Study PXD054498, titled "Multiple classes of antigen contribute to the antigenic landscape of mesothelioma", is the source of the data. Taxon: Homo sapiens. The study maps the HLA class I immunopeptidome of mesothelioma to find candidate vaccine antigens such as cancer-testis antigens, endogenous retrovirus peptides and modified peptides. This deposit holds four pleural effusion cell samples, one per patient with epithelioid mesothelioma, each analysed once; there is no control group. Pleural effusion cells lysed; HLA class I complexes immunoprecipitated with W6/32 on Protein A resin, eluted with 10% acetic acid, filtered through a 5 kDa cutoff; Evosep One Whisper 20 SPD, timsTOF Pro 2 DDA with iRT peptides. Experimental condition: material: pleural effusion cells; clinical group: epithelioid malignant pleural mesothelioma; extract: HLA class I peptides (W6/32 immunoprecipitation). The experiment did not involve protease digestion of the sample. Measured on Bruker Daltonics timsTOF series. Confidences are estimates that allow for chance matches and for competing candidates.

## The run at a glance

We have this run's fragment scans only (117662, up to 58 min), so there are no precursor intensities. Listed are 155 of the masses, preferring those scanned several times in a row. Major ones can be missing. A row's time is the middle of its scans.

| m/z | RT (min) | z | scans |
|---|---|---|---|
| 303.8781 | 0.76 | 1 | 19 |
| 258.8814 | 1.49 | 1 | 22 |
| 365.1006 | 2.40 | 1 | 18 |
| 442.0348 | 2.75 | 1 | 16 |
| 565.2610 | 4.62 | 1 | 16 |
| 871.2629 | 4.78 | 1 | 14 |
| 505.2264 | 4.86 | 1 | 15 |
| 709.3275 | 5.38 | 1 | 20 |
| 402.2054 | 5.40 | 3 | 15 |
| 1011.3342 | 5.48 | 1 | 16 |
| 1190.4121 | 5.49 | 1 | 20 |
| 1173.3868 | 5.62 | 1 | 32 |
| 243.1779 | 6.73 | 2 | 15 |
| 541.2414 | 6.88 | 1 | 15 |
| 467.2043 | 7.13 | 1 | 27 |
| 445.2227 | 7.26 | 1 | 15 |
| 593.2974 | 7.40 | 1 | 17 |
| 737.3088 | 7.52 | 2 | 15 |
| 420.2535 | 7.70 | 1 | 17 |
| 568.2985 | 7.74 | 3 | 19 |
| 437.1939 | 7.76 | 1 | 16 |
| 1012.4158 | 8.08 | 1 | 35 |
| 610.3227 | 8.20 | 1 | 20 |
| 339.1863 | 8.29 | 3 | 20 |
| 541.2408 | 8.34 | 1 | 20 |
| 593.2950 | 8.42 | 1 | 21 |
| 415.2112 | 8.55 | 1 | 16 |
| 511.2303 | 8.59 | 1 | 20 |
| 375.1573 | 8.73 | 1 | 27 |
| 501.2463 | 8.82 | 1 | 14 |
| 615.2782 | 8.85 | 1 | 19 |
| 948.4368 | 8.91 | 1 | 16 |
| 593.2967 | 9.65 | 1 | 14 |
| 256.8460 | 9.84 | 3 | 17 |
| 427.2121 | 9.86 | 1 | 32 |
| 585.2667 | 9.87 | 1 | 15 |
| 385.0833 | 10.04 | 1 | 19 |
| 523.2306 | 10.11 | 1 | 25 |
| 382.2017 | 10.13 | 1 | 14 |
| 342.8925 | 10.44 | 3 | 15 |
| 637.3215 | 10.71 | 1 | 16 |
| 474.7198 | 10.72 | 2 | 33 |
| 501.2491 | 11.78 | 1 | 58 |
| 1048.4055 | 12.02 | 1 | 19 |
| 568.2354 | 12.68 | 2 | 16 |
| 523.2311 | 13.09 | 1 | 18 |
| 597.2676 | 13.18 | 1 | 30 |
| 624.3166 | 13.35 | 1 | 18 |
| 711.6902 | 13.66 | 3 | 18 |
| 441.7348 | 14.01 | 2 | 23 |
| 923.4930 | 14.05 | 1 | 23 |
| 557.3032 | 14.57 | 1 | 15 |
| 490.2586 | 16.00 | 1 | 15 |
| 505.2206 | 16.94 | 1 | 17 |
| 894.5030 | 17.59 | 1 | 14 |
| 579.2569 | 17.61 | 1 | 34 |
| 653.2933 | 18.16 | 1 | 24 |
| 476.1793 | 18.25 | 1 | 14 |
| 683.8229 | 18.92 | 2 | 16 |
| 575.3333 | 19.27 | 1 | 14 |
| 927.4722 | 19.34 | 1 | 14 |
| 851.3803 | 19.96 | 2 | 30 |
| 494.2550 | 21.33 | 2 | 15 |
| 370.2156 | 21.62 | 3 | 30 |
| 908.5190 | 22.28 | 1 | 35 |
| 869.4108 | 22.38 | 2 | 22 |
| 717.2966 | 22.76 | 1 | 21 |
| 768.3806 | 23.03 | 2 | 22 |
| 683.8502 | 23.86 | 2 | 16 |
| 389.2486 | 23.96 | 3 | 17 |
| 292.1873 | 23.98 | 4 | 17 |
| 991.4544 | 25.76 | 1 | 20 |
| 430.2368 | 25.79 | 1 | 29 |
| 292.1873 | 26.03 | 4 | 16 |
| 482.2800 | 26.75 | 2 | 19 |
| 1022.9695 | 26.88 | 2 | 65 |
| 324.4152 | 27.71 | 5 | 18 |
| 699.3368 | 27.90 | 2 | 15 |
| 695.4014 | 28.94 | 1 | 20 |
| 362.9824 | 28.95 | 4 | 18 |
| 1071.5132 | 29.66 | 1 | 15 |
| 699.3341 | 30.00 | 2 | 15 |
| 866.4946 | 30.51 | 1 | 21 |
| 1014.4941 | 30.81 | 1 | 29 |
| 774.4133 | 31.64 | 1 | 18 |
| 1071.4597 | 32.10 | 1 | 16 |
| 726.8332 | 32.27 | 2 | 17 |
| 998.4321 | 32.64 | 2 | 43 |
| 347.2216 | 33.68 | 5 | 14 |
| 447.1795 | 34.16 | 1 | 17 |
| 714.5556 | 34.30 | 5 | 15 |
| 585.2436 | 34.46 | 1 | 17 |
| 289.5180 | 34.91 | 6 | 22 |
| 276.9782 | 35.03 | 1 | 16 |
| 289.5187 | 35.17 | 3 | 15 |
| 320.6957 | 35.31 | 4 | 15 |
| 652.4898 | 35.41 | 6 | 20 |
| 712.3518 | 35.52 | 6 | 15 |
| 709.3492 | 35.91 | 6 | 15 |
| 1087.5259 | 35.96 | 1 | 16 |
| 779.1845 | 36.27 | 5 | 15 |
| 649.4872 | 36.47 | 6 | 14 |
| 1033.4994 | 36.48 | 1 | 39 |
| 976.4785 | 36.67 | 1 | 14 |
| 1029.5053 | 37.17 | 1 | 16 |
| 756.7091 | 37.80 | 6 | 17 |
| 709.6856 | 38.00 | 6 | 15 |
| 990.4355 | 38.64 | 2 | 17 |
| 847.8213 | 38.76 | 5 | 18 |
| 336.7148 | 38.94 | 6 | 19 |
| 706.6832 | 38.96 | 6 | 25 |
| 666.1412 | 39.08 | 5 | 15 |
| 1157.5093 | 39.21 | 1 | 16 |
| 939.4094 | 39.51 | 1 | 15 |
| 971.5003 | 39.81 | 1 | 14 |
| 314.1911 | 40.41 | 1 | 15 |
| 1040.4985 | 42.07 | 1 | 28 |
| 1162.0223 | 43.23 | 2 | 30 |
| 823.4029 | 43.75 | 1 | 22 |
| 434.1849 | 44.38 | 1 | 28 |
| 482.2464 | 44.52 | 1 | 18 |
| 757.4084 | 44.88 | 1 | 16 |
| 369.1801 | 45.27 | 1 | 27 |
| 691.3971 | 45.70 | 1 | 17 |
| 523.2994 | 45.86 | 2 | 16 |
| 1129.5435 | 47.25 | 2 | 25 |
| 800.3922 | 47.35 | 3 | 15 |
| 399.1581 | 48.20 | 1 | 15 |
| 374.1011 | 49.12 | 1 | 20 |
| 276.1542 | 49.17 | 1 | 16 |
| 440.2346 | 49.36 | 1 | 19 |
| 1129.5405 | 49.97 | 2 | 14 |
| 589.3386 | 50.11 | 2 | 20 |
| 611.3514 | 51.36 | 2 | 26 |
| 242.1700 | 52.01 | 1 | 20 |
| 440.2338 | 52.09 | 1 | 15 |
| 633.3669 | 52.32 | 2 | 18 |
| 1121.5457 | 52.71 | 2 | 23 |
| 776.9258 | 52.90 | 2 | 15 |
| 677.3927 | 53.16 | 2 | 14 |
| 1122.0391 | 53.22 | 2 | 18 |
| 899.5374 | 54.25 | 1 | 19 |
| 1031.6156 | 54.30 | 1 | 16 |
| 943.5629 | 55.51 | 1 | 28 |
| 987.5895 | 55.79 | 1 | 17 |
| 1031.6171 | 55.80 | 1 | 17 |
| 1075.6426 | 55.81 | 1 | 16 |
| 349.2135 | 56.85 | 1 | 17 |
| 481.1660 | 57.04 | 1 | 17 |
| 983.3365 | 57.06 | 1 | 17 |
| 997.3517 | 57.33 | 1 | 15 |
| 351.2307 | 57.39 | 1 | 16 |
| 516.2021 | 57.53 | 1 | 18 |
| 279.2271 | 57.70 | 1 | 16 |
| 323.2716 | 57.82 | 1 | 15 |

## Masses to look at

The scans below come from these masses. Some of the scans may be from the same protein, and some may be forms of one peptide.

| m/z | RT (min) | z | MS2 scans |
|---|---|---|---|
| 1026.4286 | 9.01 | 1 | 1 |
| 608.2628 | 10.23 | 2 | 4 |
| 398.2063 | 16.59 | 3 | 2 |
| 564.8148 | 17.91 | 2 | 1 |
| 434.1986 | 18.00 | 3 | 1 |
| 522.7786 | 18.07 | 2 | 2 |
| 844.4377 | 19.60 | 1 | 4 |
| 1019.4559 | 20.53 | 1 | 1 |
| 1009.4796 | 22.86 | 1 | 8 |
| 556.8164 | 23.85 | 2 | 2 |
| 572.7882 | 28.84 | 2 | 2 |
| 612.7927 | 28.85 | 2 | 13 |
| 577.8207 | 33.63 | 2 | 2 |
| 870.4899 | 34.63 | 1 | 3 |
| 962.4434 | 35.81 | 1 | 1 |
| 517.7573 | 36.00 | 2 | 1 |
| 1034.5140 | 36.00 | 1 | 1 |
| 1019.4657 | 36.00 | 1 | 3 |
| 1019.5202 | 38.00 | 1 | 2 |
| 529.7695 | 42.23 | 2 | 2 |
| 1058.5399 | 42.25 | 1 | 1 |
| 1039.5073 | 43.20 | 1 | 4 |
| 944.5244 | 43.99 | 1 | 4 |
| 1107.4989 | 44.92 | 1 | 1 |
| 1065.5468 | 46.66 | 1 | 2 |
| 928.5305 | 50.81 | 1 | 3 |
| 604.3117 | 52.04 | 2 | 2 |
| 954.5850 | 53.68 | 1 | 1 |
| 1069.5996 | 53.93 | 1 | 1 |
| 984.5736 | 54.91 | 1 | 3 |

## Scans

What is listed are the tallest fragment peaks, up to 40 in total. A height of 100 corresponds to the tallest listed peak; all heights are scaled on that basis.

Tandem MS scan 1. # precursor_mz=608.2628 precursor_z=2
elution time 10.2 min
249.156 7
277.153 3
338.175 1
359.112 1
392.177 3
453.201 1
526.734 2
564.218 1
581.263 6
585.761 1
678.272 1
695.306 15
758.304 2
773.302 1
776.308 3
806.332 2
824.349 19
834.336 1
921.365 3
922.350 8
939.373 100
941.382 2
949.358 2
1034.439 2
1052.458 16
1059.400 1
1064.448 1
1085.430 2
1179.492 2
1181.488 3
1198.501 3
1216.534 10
Top candidate: YIDENQDRY [99%]
From: Cytosolic non-specific dipeptidase (CNDP2, Q96KP4)
Interpreted peaks:
y7	939.373
y6	824.349
y8	1052.458
y5	695.306
y7-NH3	922.350
a2	249.156
y4	581.263
y7-H2O	921.365
b3	392.177
b2	277.153
b8	1034.439
y6-H2O	806.332
y8(2+)	526.734
y2	338.175
y3	453.201
y5-NH3	678.272
int. DEN	359.112

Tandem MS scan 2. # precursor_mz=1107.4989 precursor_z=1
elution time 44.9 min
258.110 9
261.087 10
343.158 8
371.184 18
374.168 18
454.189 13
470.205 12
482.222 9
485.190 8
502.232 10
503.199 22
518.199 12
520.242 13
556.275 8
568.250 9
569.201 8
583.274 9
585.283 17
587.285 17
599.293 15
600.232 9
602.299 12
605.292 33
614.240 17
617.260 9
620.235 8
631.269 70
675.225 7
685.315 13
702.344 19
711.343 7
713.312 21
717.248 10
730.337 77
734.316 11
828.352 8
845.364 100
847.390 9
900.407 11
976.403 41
Top candidate: MEIEQVDML [98%]
From: 26S proteasome non-ATPase regulatory subunit 2 (PSMD2, Q13200)
Interpreted peaks:
b7	845.364
b6	730.337
b5	631.269
b8	976.403
y5	605.292
b4	503.199
b6-NH3	713.312
a6	702.344
int. IEQ	371.184
b3	374.168
b5-NH3	614.240
y5-H2O	587.285
y6	734.316
b2	261.087
int. EQ	258.110
int. QVD	343.158
b7-NH3	828.352
b4-H2O	485.190

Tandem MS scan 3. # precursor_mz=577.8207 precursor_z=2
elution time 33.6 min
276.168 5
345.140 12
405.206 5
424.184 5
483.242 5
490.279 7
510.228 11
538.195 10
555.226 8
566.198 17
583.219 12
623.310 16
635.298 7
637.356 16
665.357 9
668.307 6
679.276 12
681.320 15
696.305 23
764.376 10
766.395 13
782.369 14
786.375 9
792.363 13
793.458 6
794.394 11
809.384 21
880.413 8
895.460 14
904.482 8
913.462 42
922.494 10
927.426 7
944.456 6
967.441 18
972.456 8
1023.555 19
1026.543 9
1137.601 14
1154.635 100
Top candidate: KIFEFKETL [99%]
From: Calcium/calmodulin-dependent protein kinase type 1D (CAMK1D, Q8IU85)
Interpreted peaks:
prec	1154.635
y7	913.462
b8	1023.555
y5	637.356
y7-H2O	895.460
y6	766.395
b7	922.494
b5	665.357
y8	1026.543
b7-H2O	904.482
y4	490.279
b6	793.458
int. EFK	405.206
int. FEF	424.184
Probable second peptide in the scan: WSDGHLIYY (2+, m/z 577.26): y2 345.140, b5 583.219, b6 696.305, b7 809.384, y7 880.413, y8 967.441, b8 972.456

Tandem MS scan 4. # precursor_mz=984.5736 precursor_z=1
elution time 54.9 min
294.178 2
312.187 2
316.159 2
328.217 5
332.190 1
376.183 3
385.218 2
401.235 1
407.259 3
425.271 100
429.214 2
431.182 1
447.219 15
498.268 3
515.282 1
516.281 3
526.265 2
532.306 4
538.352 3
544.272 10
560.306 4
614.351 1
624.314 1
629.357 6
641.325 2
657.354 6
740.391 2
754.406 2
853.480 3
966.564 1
Top candidate: FAIDLPPVI [99%]
From: Protein phosphatase 1 regulatory subunit 3C (PPP1R3C, Q9UQK1)
Interpreted peaks:
y4	425.271
b4	447.219
a6	629.357
b6	657.354
y3	328.217
b5	560.306
a5	532.306
y5	538.352
b8	853.480
y4-H2O	407.259
b4-H2O	429.214
int. PPV	294.178
b7	754.406
prec-H2O	966.564
b3	332.190

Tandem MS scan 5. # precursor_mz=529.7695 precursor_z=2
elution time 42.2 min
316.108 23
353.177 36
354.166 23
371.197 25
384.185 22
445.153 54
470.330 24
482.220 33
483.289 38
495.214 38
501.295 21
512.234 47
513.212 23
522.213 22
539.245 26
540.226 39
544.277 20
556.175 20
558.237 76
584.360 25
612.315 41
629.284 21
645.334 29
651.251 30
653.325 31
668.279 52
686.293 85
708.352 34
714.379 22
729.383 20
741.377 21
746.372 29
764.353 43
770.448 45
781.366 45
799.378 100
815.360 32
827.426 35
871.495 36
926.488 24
Top candidate: GEEELQLQL [99%]
From: Epsin-2 (EPN2, O95208) (or a close relative)
Interpreted peaks:
b7	799.378
b6	686.293
b5	558.237
b4	445.153
b6-H2O	668.279
b7-H2O	781.366
b5-H2O	540.226
y4-H2O	483.289
b3	316.108
y4	501.295

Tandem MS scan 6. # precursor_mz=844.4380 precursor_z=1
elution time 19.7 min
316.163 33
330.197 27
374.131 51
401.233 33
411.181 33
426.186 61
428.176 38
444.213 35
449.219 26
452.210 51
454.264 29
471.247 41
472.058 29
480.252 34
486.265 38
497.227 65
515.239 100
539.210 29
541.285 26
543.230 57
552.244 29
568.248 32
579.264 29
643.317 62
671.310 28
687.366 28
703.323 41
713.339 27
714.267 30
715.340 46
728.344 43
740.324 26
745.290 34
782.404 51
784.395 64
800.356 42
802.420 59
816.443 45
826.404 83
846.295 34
Top candidate: SIAGDATPL [75%]; alternatively AEATAAPTL [10%]; alternatively ASSTPAPTI [5%]
Different peptides fit this precursor.
Interpreted peaks for the leading candidate:
b6	515.239
b6-H2O	497.227
b5-H2O	426.186
y4	401.233
b8	713.339
y3	330.197

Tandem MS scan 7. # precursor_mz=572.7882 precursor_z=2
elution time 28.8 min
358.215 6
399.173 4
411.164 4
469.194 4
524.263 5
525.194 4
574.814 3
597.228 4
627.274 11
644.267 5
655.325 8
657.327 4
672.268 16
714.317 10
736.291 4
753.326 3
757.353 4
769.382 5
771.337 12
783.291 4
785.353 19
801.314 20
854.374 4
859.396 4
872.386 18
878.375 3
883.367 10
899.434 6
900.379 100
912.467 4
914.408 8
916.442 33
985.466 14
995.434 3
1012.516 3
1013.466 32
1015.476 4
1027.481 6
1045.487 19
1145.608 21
Top candidate: VEFNHSGELL [90%]
From: Serine/threonine-protein phosphatase 2A 55 kDa regulatory subunit B alpha isoform (PPP2R2A, P63151)
Interpreted peaks:
b8	900.379
y8	916.442
b9	1013.466
y9	1045.487
a8	872.386
a9	985.466
b7	771.337
b5	627.274
b8-NH3	883.367
b6	714.317
y6	655.325
y9-H2O	1027.481
y8-NH3	899.434
y7	769.382
int. FNH	399.173
int. HSGE	411.164
b9-H2O	995.434
b7-H2O	753.326

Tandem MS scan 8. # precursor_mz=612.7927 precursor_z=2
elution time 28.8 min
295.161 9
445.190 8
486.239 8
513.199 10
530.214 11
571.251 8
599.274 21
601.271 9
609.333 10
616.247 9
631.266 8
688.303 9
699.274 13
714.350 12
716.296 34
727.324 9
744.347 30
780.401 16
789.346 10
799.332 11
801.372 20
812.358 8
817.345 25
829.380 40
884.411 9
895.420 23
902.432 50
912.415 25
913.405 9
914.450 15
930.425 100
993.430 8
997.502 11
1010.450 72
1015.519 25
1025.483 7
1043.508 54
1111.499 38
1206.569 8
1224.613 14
Top candidate: LTDDGNKWLY [99%]
From: 26S proteasome non-ATPase regulatory subunit 2 (PSMD2, Q13200)
Interpreted peaks:
b8	930.425
y8	1010.450
b9	1043.508
a8	902.432
y9	1111.499
b7	744.347
a9	1015.519
b8-H2O	912.415
y7	895.420
y6	780.401
y4	609.333
b8-NH3	913.405
b6	616.247
y2	295.161
b7-NH3	727.324
int. GNKW	486.239
b4	445.190
y8-NH3	993.430

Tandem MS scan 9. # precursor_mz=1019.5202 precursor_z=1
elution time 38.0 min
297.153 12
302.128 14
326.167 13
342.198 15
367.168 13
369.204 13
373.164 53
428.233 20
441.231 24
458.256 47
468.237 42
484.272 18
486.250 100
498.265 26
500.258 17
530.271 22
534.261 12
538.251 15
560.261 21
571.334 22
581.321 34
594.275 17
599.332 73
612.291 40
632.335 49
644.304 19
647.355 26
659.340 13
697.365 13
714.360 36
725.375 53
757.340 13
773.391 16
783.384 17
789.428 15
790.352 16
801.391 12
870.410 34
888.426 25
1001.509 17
Top candidate: TEAALLDSSL [99%]
From: Symplekin (SYMPK, Q92797)
Interpreted peaks:
b5	486.250
b6	599.332
b4	373.164
a5	458.256
b5-H2O	468.237
b7	714.360
b6-H2O	581.321
b9-H2O	870.410
y6	647.355
b9	888.426
a6	571.334
b8-H2O	783.384
prec-H2O	1001.509
a8	773.391
y8	789.428
int. LLD	342.198
b3	302.128
b8	801.391

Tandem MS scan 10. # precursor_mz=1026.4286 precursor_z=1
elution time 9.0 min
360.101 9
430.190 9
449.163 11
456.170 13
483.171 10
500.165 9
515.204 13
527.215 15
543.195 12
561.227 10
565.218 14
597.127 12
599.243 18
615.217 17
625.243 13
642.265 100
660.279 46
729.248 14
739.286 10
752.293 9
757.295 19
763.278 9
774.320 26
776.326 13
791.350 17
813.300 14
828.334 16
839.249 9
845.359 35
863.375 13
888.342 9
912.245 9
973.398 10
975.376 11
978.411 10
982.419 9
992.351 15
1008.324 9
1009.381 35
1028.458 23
Top candidate: ETESNVNAY [98%]
From: Protein FAM204A (FAM204A, Q9H8W3)
Interpreted peaks:
b6-H2O	642.265
b6	660.279
prec-NH3	1009.381
b8	845.359
b7	774.320
b7-NH3	757.295
b8-NH3	828.334
b5-H2O	543.195
b5	561.227
int. ESNV	430.190

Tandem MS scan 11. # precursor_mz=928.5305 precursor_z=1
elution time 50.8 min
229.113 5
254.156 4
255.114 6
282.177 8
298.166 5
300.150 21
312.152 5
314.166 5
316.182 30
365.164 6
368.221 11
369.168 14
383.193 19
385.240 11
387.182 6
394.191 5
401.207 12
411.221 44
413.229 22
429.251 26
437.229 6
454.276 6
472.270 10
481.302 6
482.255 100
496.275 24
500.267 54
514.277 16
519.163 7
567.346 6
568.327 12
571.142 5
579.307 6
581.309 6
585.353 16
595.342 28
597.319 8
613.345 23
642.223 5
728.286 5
Top candidate: VEAISLPSL [85%]; alternatively ELGSLLSLP [5%]; alternatively LGTDIIPSI [5%]
Different peptides fit this precursor.
From: Rab3 GTPase-activating protein non-catalytic subunit (RAB3GAP2, Q9H2M9)
Interpreted peaks for the leading candidate:
b5-H2O	482.255
b5	500.267
y3	316.182
b6-H2O	595.342
b6	613.345
b4	413.229
b3	300.150
a6	585.353
a4	385.240
a5	472.270
b2	229.113
int. EAI	314.166
y3-H2O	298.166

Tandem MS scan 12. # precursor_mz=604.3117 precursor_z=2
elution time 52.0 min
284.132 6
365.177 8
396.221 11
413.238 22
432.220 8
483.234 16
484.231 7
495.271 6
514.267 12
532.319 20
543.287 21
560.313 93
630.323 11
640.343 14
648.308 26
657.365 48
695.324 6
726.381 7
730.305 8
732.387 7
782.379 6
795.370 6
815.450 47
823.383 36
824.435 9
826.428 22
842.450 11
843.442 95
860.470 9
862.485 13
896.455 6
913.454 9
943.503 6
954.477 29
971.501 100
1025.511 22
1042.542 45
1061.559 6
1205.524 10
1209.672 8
Top candidate: KLGNFPWQAF [99%]
From: Complement C1r subcomponent-like protein (C1RL, Q9NZP8)
Interpreted peaks:
b8	971.501
b7	843.442
b5	560.313
b6	657.365
a7	815.450
b9	1042.542
b8-NH3	954.477
y5	648.308
b9-NH3	1025.511
b5-NH3	543.287
a5	532.319
int. PWQA	483.234
b6-NH3	640.343
b4-NH3	396.221
int. LGNF	432.220
y3	365.177
int. PWQA isotope	484.231
y6	795.370
int. PW	284.132
a8	943.503

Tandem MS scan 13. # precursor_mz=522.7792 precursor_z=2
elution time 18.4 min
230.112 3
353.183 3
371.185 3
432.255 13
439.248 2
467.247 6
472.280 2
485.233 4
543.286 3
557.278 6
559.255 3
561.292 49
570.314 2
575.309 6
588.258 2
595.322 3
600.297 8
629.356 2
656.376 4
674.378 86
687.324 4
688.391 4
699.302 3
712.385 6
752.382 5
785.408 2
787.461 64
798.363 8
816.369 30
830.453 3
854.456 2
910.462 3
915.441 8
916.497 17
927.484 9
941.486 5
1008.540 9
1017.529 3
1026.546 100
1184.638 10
Top candidate: QEILERTGV [99%]
From: Vigilin (HDLBP, Q00341)
Interpreted peaks:
y6	674.378
y7	787.461
y5	561.292
y8	916.497
y4	432.255
b8	927.484
b4-NH3	467.247
b6-NH3	752.382
y6-H2O	656.376
b3-H2O	353.183
b8-NH3	910.462
b3	371.185
y5-H2O	543.286
a2	230.112

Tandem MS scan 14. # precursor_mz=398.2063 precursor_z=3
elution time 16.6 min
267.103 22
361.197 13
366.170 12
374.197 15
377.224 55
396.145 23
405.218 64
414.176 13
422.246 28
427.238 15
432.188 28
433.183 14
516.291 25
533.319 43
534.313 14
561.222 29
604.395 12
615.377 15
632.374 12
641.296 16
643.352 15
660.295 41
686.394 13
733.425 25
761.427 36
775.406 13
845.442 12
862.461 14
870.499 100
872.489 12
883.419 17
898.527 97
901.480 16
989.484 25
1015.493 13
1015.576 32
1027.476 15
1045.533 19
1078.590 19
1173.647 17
Top candidate: RTFKVEHEF [99%]
From: PAN2-PAN3 deadenylation complex catalytic subunit PAN2 (PAN2, Q504Q3)
Interpreted peaks:
b3	405.218
a3	377.224
b4	533.319
y5	660.295
b6	761.427
y4	561.222
y3	432.188
b4-NH3	516.291
a6	733.425
int. EHE	396.145
b5-NH3	615.377
b4 isotope	534.313
y3-H2O	414.176
a5	604.395
b5	632.374
int. VEH	366.170

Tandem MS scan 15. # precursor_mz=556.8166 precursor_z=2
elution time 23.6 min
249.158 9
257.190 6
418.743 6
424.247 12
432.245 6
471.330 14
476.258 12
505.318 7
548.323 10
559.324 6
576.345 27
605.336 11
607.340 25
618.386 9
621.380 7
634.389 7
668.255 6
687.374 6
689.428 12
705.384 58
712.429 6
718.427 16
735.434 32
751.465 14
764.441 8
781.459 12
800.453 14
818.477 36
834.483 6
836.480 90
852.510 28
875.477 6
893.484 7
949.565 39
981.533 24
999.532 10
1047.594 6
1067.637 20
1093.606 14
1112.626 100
Top candidate: YLTKKFAEL [99%]
From: Cytosolic non-specific dipeptidase (CNDP2, Q96KP4)
Interpreted peaks:
prec	1112.626
y7	836.480
y8	949.565
y7-H2O	818.477
y6	735.434
y5	607.340
b8	981.533
int. LTKK	471.330
b6	781.459
a2	249.158
b5	634.389
b7-H2O	834.483
y7(2+)	418.743

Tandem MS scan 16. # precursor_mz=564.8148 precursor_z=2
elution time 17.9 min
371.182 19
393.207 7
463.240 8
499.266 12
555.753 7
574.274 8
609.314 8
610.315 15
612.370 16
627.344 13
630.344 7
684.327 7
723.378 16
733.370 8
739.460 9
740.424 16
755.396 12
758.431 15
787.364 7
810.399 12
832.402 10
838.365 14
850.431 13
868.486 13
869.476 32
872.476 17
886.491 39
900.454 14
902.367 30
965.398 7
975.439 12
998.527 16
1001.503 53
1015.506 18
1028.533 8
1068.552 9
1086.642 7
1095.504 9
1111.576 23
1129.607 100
Top candidate: LEQKIQQEL [98%]
From: Charged multivesicular body protein 4a (CHMP4A, Q9BY43)
Interpreted peaks:
y7	886.491
y7-NH3	869.476
b3	371.182
y8	1015.506
y8-NH3	998.527
b6	740.424
b6-NH3	723.378
b5	612.370
y6	758.431
b7	868.486
b8(2+)	499.266
y5	630.344

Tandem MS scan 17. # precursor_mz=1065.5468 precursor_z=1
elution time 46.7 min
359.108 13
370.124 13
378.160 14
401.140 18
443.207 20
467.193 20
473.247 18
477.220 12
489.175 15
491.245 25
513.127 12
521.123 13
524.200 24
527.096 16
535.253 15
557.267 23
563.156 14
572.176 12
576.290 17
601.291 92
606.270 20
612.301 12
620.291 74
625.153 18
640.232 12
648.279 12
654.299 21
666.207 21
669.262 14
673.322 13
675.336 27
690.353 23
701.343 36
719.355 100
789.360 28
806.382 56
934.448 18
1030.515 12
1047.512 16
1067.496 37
Top candidate: TEFLEVSQL [65%]; alternatively TEFLDISQL [30%]
Different peptides fit this precursor.
From: Phospholipase D2 (PLD2, O14939), if the peptide is right
Interpreted peaks for the leading candidate:
b6	719.355
b5	620.291
b7	806.382
b6-H2O	701.343
b4	491.245
b4-H2O	473.247
b8	934.448
prec-H2O	1047.512
b3	378.160

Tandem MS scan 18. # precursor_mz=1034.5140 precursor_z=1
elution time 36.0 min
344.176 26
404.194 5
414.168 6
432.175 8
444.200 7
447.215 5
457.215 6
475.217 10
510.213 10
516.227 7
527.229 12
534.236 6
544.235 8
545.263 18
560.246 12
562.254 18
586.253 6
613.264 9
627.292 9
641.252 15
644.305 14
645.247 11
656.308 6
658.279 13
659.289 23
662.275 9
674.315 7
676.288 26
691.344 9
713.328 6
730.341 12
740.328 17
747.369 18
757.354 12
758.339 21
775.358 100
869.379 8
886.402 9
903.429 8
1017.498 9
Top candidate: TEIMSNVQL [99%]
From: 26S proteasome non-ATPase regulatory subunit 2 (PSMD2, Q13200)
Interpreted peaks:
b7	775.358
b3	344.176
b6	676.288
b6-NH3	659.289
b7-NH3	758.339
b5	562.254
a7	747.369
b6-H2O	658.279
b7-H2O	757.354
b4	475.217
prec-NH3	1017.498
y6	691.344
b8-NH3	886.402
b8	903.429
b5-H2O	544.235
y6-NH3	674.315
b4-H2O	457.215

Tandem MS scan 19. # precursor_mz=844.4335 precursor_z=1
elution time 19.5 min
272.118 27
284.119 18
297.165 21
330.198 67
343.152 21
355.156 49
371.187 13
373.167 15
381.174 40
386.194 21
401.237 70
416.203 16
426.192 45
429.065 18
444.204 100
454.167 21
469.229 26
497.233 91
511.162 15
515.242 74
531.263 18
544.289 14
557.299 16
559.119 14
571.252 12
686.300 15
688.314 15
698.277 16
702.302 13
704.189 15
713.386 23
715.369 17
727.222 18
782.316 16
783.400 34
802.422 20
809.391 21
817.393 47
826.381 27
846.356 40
Top candidate: AEATAAPTL [99%]
From: G-protein-signaling modulator 1 (GPSM1, Q86YR5)
Interpreted peaks:
b5	444.204
b6-H2O	497.233
b6	515.242
y4	401.237
y3	330.198
b4-H2O	355.156
b5-H2O	426.192
b3	272.118
a5	416.203
b4	373.167

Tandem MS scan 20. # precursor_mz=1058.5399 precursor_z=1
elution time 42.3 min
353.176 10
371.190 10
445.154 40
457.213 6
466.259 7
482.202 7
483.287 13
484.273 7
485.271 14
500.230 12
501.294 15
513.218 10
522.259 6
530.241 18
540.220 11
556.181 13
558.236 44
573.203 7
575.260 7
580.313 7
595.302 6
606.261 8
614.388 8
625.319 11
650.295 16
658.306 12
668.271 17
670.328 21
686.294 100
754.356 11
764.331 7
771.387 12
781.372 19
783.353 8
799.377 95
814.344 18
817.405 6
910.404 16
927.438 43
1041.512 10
The same neutral mass as scan 5, at another charge and at about the same time. Shared peaks include scan 5's b4, b5, b6, b7 and y4.
Top candidate: GEEELQLQL [90%]
From: Epsin-2 (EPN2, O95208) (or a close relative)
Interpreted peaks:
b6	686.294
b7	799.377
b5	558.236
b8	927.438
b4	445.154
b7-H2O	781.372
a5	530.241
b8-NH3	910.404
y4	501.294
y4-H2O	483.287
a7	771.387
int. EELQ	500.230
a6	658.306
b5-H2O	540.220
prec-NH3	1041.512
int. ELQ-H2O	353.176
int. ELQ	371.190
y5	614.388
y4-NH3	484.273

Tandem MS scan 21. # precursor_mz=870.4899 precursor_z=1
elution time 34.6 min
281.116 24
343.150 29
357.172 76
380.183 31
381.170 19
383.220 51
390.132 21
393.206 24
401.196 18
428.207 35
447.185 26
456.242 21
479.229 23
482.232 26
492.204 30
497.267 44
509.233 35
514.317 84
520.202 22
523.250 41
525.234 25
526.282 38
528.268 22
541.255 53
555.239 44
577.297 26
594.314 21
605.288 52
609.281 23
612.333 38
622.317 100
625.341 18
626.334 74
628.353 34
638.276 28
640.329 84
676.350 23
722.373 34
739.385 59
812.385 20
Top candidate: LENPSVVL [99%]
From: Rho guanine nucleotide exchange factor 26 (ARHGEF26, Q96DR7)
Interpreted peaks:
b6-H2O	622.317
b6	640.329
y5	514.317
b3	357.172
b7	739.385
b5	541.255
int. PSVV	383.220
b5-H2O	523.250
a6	612.333
b7-NH3	722.373
y6	628.353

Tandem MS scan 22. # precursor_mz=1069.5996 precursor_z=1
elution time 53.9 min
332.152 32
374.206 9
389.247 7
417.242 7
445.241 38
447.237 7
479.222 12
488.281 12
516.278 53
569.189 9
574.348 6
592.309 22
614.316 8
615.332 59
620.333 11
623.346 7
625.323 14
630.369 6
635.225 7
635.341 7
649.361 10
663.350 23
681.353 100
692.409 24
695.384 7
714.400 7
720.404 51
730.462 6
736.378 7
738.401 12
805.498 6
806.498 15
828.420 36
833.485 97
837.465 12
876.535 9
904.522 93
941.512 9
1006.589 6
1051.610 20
Top candidate: KLFPYALAF [99%]
From: N-alpha-acetyltransferase 15, NatA auxiliary subunit (NAA15, Q9BXJ9)
Interpreted peaks:
y6	681.353
b7	833.485
b8	904.522
int. PYALA	516.278
b6	720.404
int. PYAL	445.241
y7	828.420
int. PYA	332.152
a6	692.409
int. FPYA	479.222
b5	649.361
y8	941.512
a8	876.535
b3	389.247
a7	805.498

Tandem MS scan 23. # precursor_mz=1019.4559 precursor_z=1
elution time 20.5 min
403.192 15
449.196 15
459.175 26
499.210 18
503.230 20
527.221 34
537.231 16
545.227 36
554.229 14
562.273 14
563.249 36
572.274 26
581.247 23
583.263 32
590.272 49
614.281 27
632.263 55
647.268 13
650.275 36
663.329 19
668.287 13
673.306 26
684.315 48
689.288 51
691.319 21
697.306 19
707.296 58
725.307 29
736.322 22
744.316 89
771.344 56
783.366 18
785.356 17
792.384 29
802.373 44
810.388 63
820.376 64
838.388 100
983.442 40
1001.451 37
Top candidate: FTSTGSSGLY [99%]
From: Ubiquitin-associated domain-containing protein 2 (UBAC2, Q8NBM4)
Interpreted peaks:
b9	838.388
b9-H2O	820.376
a9	810.388
b8-H2O	707.296
y8	771.344
y7	684.315
prec-H2O	1001.451
b7-H2O	650.275
b6-H2O	563.249
y6	583.263
b8	725.307
b6	581.247
a8	697.306
b7	668.287

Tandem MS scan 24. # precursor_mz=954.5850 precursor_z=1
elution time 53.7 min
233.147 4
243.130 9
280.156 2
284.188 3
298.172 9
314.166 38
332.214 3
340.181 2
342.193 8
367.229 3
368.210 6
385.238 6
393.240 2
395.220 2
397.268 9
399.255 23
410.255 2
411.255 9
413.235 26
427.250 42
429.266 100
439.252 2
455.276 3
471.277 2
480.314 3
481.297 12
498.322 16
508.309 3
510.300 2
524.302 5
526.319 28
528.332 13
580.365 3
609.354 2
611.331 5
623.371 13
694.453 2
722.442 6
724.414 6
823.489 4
Top candidate: LEALVPVTI [99%]
From: Vigilin (HDLBP, Q00341)
Interpreted peaks:
y4	429.266
b4	427.250
b3	314.166
b5	526.319
int. EALV	413.235
a4	399.255
a5	498.322
b6	623.371
y5	528.332
int. PVT	298.172
y4-H2O	411.255
b2	243.130
b7	722.442
y2	233.147
b8	823.489
b5-H2O	508.309
y3	332.214
y7-H2O	694.453

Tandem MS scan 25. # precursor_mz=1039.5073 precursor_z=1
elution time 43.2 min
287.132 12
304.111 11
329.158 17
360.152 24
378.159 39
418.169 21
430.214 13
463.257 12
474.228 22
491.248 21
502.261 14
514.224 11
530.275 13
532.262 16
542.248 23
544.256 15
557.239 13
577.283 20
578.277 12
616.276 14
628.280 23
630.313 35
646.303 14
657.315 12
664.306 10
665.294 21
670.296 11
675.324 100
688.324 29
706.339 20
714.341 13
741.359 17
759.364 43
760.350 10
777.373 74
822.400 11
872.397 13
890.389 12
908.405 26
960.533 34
Top candidate: FETISQAML [99%]
From: Proteasome subunit beta type-3 (PSMB3, P49720)
Interpreted peaks:
b7	777.373
b7-H2O	759.364
b3	378.159
b6-H2O	688.324
b8	908.405
b4	491.248
int. SQAM	418.169
b6	706.339
b5	578.277
b8-H2O	890.389
a4	463.257
int. SQA	287.132
b7-NH3	760.350

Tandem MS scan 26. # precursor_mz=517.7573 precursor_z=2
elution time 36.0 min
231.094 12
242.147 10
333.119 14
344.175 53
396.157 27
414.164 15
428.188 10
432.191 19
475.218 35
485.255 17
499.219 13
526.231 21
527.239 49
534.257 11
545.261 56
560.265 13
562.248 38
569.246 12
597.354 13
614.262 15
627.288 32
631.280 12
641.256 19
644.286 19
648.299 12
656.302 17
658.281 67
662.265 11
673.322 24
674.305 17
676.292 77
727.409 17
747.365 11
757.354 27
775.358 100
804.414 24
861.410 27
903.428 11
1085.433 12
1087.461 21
The same neutral mass as scan 18, in a different charge state and at about the same time. Shared peaks include that scan's b3, b4, b5, b6, b7 and b8.
Top candidate: TEIMSNVQL [99%]
From: 26S proteasome non-ATPase regulatory subunit 2 (PSMD2, Q13200)
Interpreted peaks:
b7	775.358
b6	676.292
b6-H2O	658.281
b3	344.175
b5	562.248
b4	475.218
b7-H2O	757.354
y6-H2O	673.322
y7	804.414
int. MSNV	432.191
y6-NH3	674.305
int. MSN	333.119
a6	648.299
b2	231.094
a5	534.257
a7	747.365
b8	903.428
y2-H2O	242.147

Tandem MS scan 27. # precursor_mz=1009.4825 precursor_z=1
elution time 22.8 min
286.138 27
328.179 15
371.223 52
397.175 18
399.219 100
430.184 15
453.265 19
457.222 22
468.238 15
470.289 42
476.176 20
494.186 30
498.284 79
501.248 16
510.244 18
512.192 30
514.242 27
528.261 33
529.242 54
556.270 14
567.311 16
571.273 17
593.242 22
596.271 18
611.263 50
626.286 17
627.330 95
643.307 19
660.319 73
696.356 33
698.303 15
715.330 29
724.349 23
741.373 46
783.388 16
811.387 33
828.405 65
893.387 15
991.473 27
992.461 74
Top candidate: VADLVENSY [99%]
From: Vigilin (HDLBP, Q00341)
Interpreted peaks:
b4	399.219
b6	627.330
b5	498.284
b8	828.405
a4	371.223
y5	611.263
b7	741.373
a5	470.289
y4-H2O	494.186
y4	512.192
prec-H2O	991.473
b3	286.138
y6	724.349
int. DLVE	457.222
int. DLV	328.179
int. VENS	430.184
y8-NH3	893.387

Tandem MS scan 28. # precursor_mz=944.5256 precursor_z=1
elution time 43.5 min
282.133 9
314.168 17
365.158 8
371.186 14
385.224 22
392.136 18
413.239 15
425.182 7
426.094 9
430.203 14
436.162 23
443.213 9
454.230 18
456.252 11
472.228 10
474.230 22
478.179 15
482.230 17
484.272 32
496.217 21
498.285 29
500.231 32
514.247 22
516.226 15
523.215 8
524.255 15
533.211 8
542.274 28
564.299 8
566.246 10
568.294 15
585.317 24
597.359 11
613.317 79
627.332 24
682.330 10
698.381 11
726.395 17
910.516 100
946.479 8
Top candidate: IEAVEAISL [85%]; alternatively LEAGLESLL [5%]
Different peptides fit this precursor.
From: Rab3 GTPase-activating protein non-catalytic subunit (RAB3GAP2, Q9H2M9)
Interpreted peaks for the leading candidate:
b6	613.317
b5	542.274
a6	585.317
b3	314.168
b7	726.395
b5-H2O	524.255
b4	413.239
int. AVEA	371.186

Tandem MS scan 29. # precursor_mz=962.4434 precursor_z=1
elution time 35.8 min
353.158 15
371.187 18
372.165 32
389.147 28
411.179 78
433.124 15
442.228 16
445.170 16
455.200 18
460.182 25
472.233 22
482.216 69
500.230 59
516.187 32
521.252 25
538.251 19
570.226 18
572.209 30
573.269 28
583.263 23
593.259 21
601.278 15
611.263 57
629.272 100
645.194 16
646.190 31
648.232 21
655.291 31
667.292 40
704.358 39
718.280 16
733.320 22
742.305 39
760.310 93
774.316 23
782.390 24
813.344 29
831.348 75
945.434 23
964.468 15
Top candidate: EEIGAEMAL [99%]
From: 26S proteasome non-ATPase regulatory subunit 2 (PSMD2, Q13200)
Interpreted peaks:
b6	629.272
b7	760.310
b4-H2O	411.179
b8	831.348
b5-H2O	482.216
b5	500.230
b6-H2O	611.263
y7	704.358
b7-H2O	742.305
b8-H2O	813.344
int. GAEM	389.147
y6-H2O	573.269
a5	472.233
int. EIGA	371.187
a6	601.278

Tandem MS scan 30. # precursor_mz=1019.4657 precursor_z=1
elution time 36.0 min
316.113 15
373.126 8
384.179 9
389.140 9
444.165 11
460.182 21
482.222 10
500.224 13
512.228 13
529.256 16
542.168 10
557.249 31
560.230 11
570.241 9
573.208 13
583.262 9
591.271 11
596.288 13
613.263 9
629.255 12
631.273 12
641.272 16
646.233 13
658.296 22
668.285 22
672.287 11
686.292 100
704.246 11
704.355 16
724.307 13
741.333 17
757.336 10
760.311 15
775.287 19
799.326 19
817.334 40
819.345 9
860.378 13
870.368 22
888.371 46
Compared with scan 29, this peptide measures about 57.02 Da heavier. The peaks in common include that scan's y7. Shifted by that mass: scan 29's b5 to 557.249 (b6 here), b6 to 686.292 (b7 here), b7 to 817.334 (b8 here), b8 to 888.371 (b9 here).
Top candidate: GEEIGAEMAL [99%]
From: 26S proteasome non-ATPase regulatory subunit 2 (PSMD2, Q13200)
Interpreted peaks:
b7	686.292
b9	888.371
b8	817.334
b6	557.249
a7	658.296
b7-H2O	668.285
b9-H2O	870.368
b8-H2O	799.326
a6	529.256
y7	704.355
b3	316.113
a9	860.378
y6	591.271
int. GAEM	389.140

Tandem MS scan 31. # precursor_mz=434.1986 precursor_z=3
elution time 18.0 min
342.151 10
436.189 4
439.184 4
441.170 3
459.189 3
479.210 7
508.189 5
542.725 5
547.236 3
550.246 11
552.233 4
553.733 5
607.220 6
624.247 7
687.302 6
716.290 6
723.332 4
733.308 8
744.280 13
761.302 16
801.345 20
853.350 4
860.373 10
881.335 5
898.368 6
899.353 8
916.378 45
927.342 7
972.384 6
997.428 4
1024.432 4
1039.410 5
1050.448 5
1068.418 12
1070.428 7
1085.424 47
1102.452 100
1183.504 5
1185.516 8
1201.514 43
Top candidate: VVWDNHAHHW [99%]
From: Complement C1r subcomponent-like protein (C1RL, Q9NZP8)
Interpreted peaks:
y8	1102.452
y8-NH3	1085.424
y7	916.378
y9	1201.514
y6	801.345
y4	550.246
y2	342.151
y7-NH3	899.353
y3	479.210
y5	687.302
y7-H2O	898.368
y9-H2O	1183.504
y8-H2O(2+)	542.725

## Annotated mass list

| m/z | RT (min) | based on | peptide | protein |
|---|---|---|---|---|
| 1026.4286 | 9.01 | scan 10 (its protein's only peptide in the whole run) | ETESNVNAY | FAM204A (rests on one peptide) |
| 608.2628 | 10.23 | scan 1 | YIDENQDRY | CNDP2 |
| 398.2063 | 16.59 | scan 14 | RTFKVEHEF | PAN2 |
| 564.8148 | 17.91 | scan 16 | LEQKIQQEL | CHMP4A |
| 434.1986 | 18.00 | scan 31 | VVWDNHAHHW | C1RL |
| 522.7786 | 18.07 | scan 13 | QEILERTGV | HDLBP |
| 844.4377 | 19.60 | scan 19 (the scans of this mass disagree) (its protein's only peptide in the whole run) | AEATAAPTL | GPSM1 (rests on one peptide) |
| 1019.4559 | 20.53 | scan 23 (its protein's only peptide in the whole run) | FTSTGSSGLY | UBAC2 (rests on one peptide) |
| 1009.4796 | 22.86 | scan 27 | VADLVENSY | HDLBP |
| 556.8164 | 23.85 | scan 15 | YLTKKFAEL | CNDP2 |
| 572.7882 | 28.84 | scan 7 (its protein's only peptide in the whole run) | VEFNHSGELL | PPP2R2A (rests on one peptide) |
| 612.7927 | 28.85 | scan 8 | LTDDGNKWLY | PSMD2 |
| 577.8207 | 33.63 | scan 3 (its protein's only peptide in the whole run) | KIFEFKETL | CAMK1D (rests on one peptide) |
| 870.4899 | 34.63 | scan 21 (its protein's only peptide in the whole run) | LENPSVVL | ARHGEF26 (rests on one peptide) |
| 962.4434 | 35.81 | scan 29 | EEIGAEMAL | PSMD2 |
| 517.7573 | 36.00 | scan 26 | TEIMSNVQL | PSMD2 |
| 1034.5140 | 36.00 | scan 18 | TEIMSNVQL | PSMD2 |
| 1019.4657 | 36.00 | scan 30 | GEEIGAEMAL | PSMD2 |
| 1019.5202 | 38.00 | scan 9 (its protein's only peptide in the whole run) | TEAALLDSSL | SYMPK (rests on one peptide) |
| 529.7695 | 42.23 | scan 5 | GEEELQLQL | EPN2 (or a close relative) |
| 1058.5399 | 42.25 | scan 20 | GEEELQLQL | EPN2 (or a close relative) |
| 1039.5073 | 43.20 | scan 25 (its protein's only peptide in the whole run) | FETISQAML | PSMB3 (rests on one peptide) |
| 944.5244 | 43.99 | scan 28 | IEAVEAISL | RAB3GAP2 |
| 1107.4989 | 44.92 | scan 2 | MEIEQVDML | PSMD2 |
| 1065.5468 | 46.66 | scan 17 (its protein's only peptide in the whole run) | TEFLEVSQL (uncertain) | PLD2, if the peptide is right (rests on one peptide) |
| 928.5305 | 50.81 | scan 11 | VEAISLPSL | RAB3GAP2 |
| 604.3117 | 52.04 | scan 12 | KLGNFPWQAF | C1RL |
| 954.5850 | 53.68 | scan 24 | LEALVPVTI | HDLBP |
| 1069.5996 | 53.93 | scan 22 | KLFPYALAF | NAA15 |
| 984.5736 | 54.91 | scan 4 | FAIDLPPVI | PPP1R3C |

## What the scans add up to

- Scans 1 and 15: 2 peptides of Cytosolic non-specific dipeptidase (CNDP2, Q96KP4). These scans cover residues 10-18 and 360-368 of its 475 residues.
- Scans 2, 8, 18, 26, 29 and 30: 5 peptides of 26S proteasome non-ATPase regulatory subunit 2 (PSMD2, Q13200). These scans cover residues 209-217, 318-326, 391-400 and 663-672 of its 908 residues.
- Scans 11 and 28: 2 peptides of Rab3 GTPase-activating protein non-catalytic subunit (RAB3GAP2, Q9H2M9). These scans cover residues 1382-1393 of its 1393 residues.
- Scans 12 and 31: 2 peptides of Complement C1r subcomponent-like protein (C1RL, Q9NZP8). These scans cover residues 252-261 and 441-450 of its 487 residues.
- Scans 13, 24 and 27: 3 peptides of Vigilin (HDLBP, Q00341). These scans cover residues 319-327, 574-582 and 967-975 of its 1268 residues.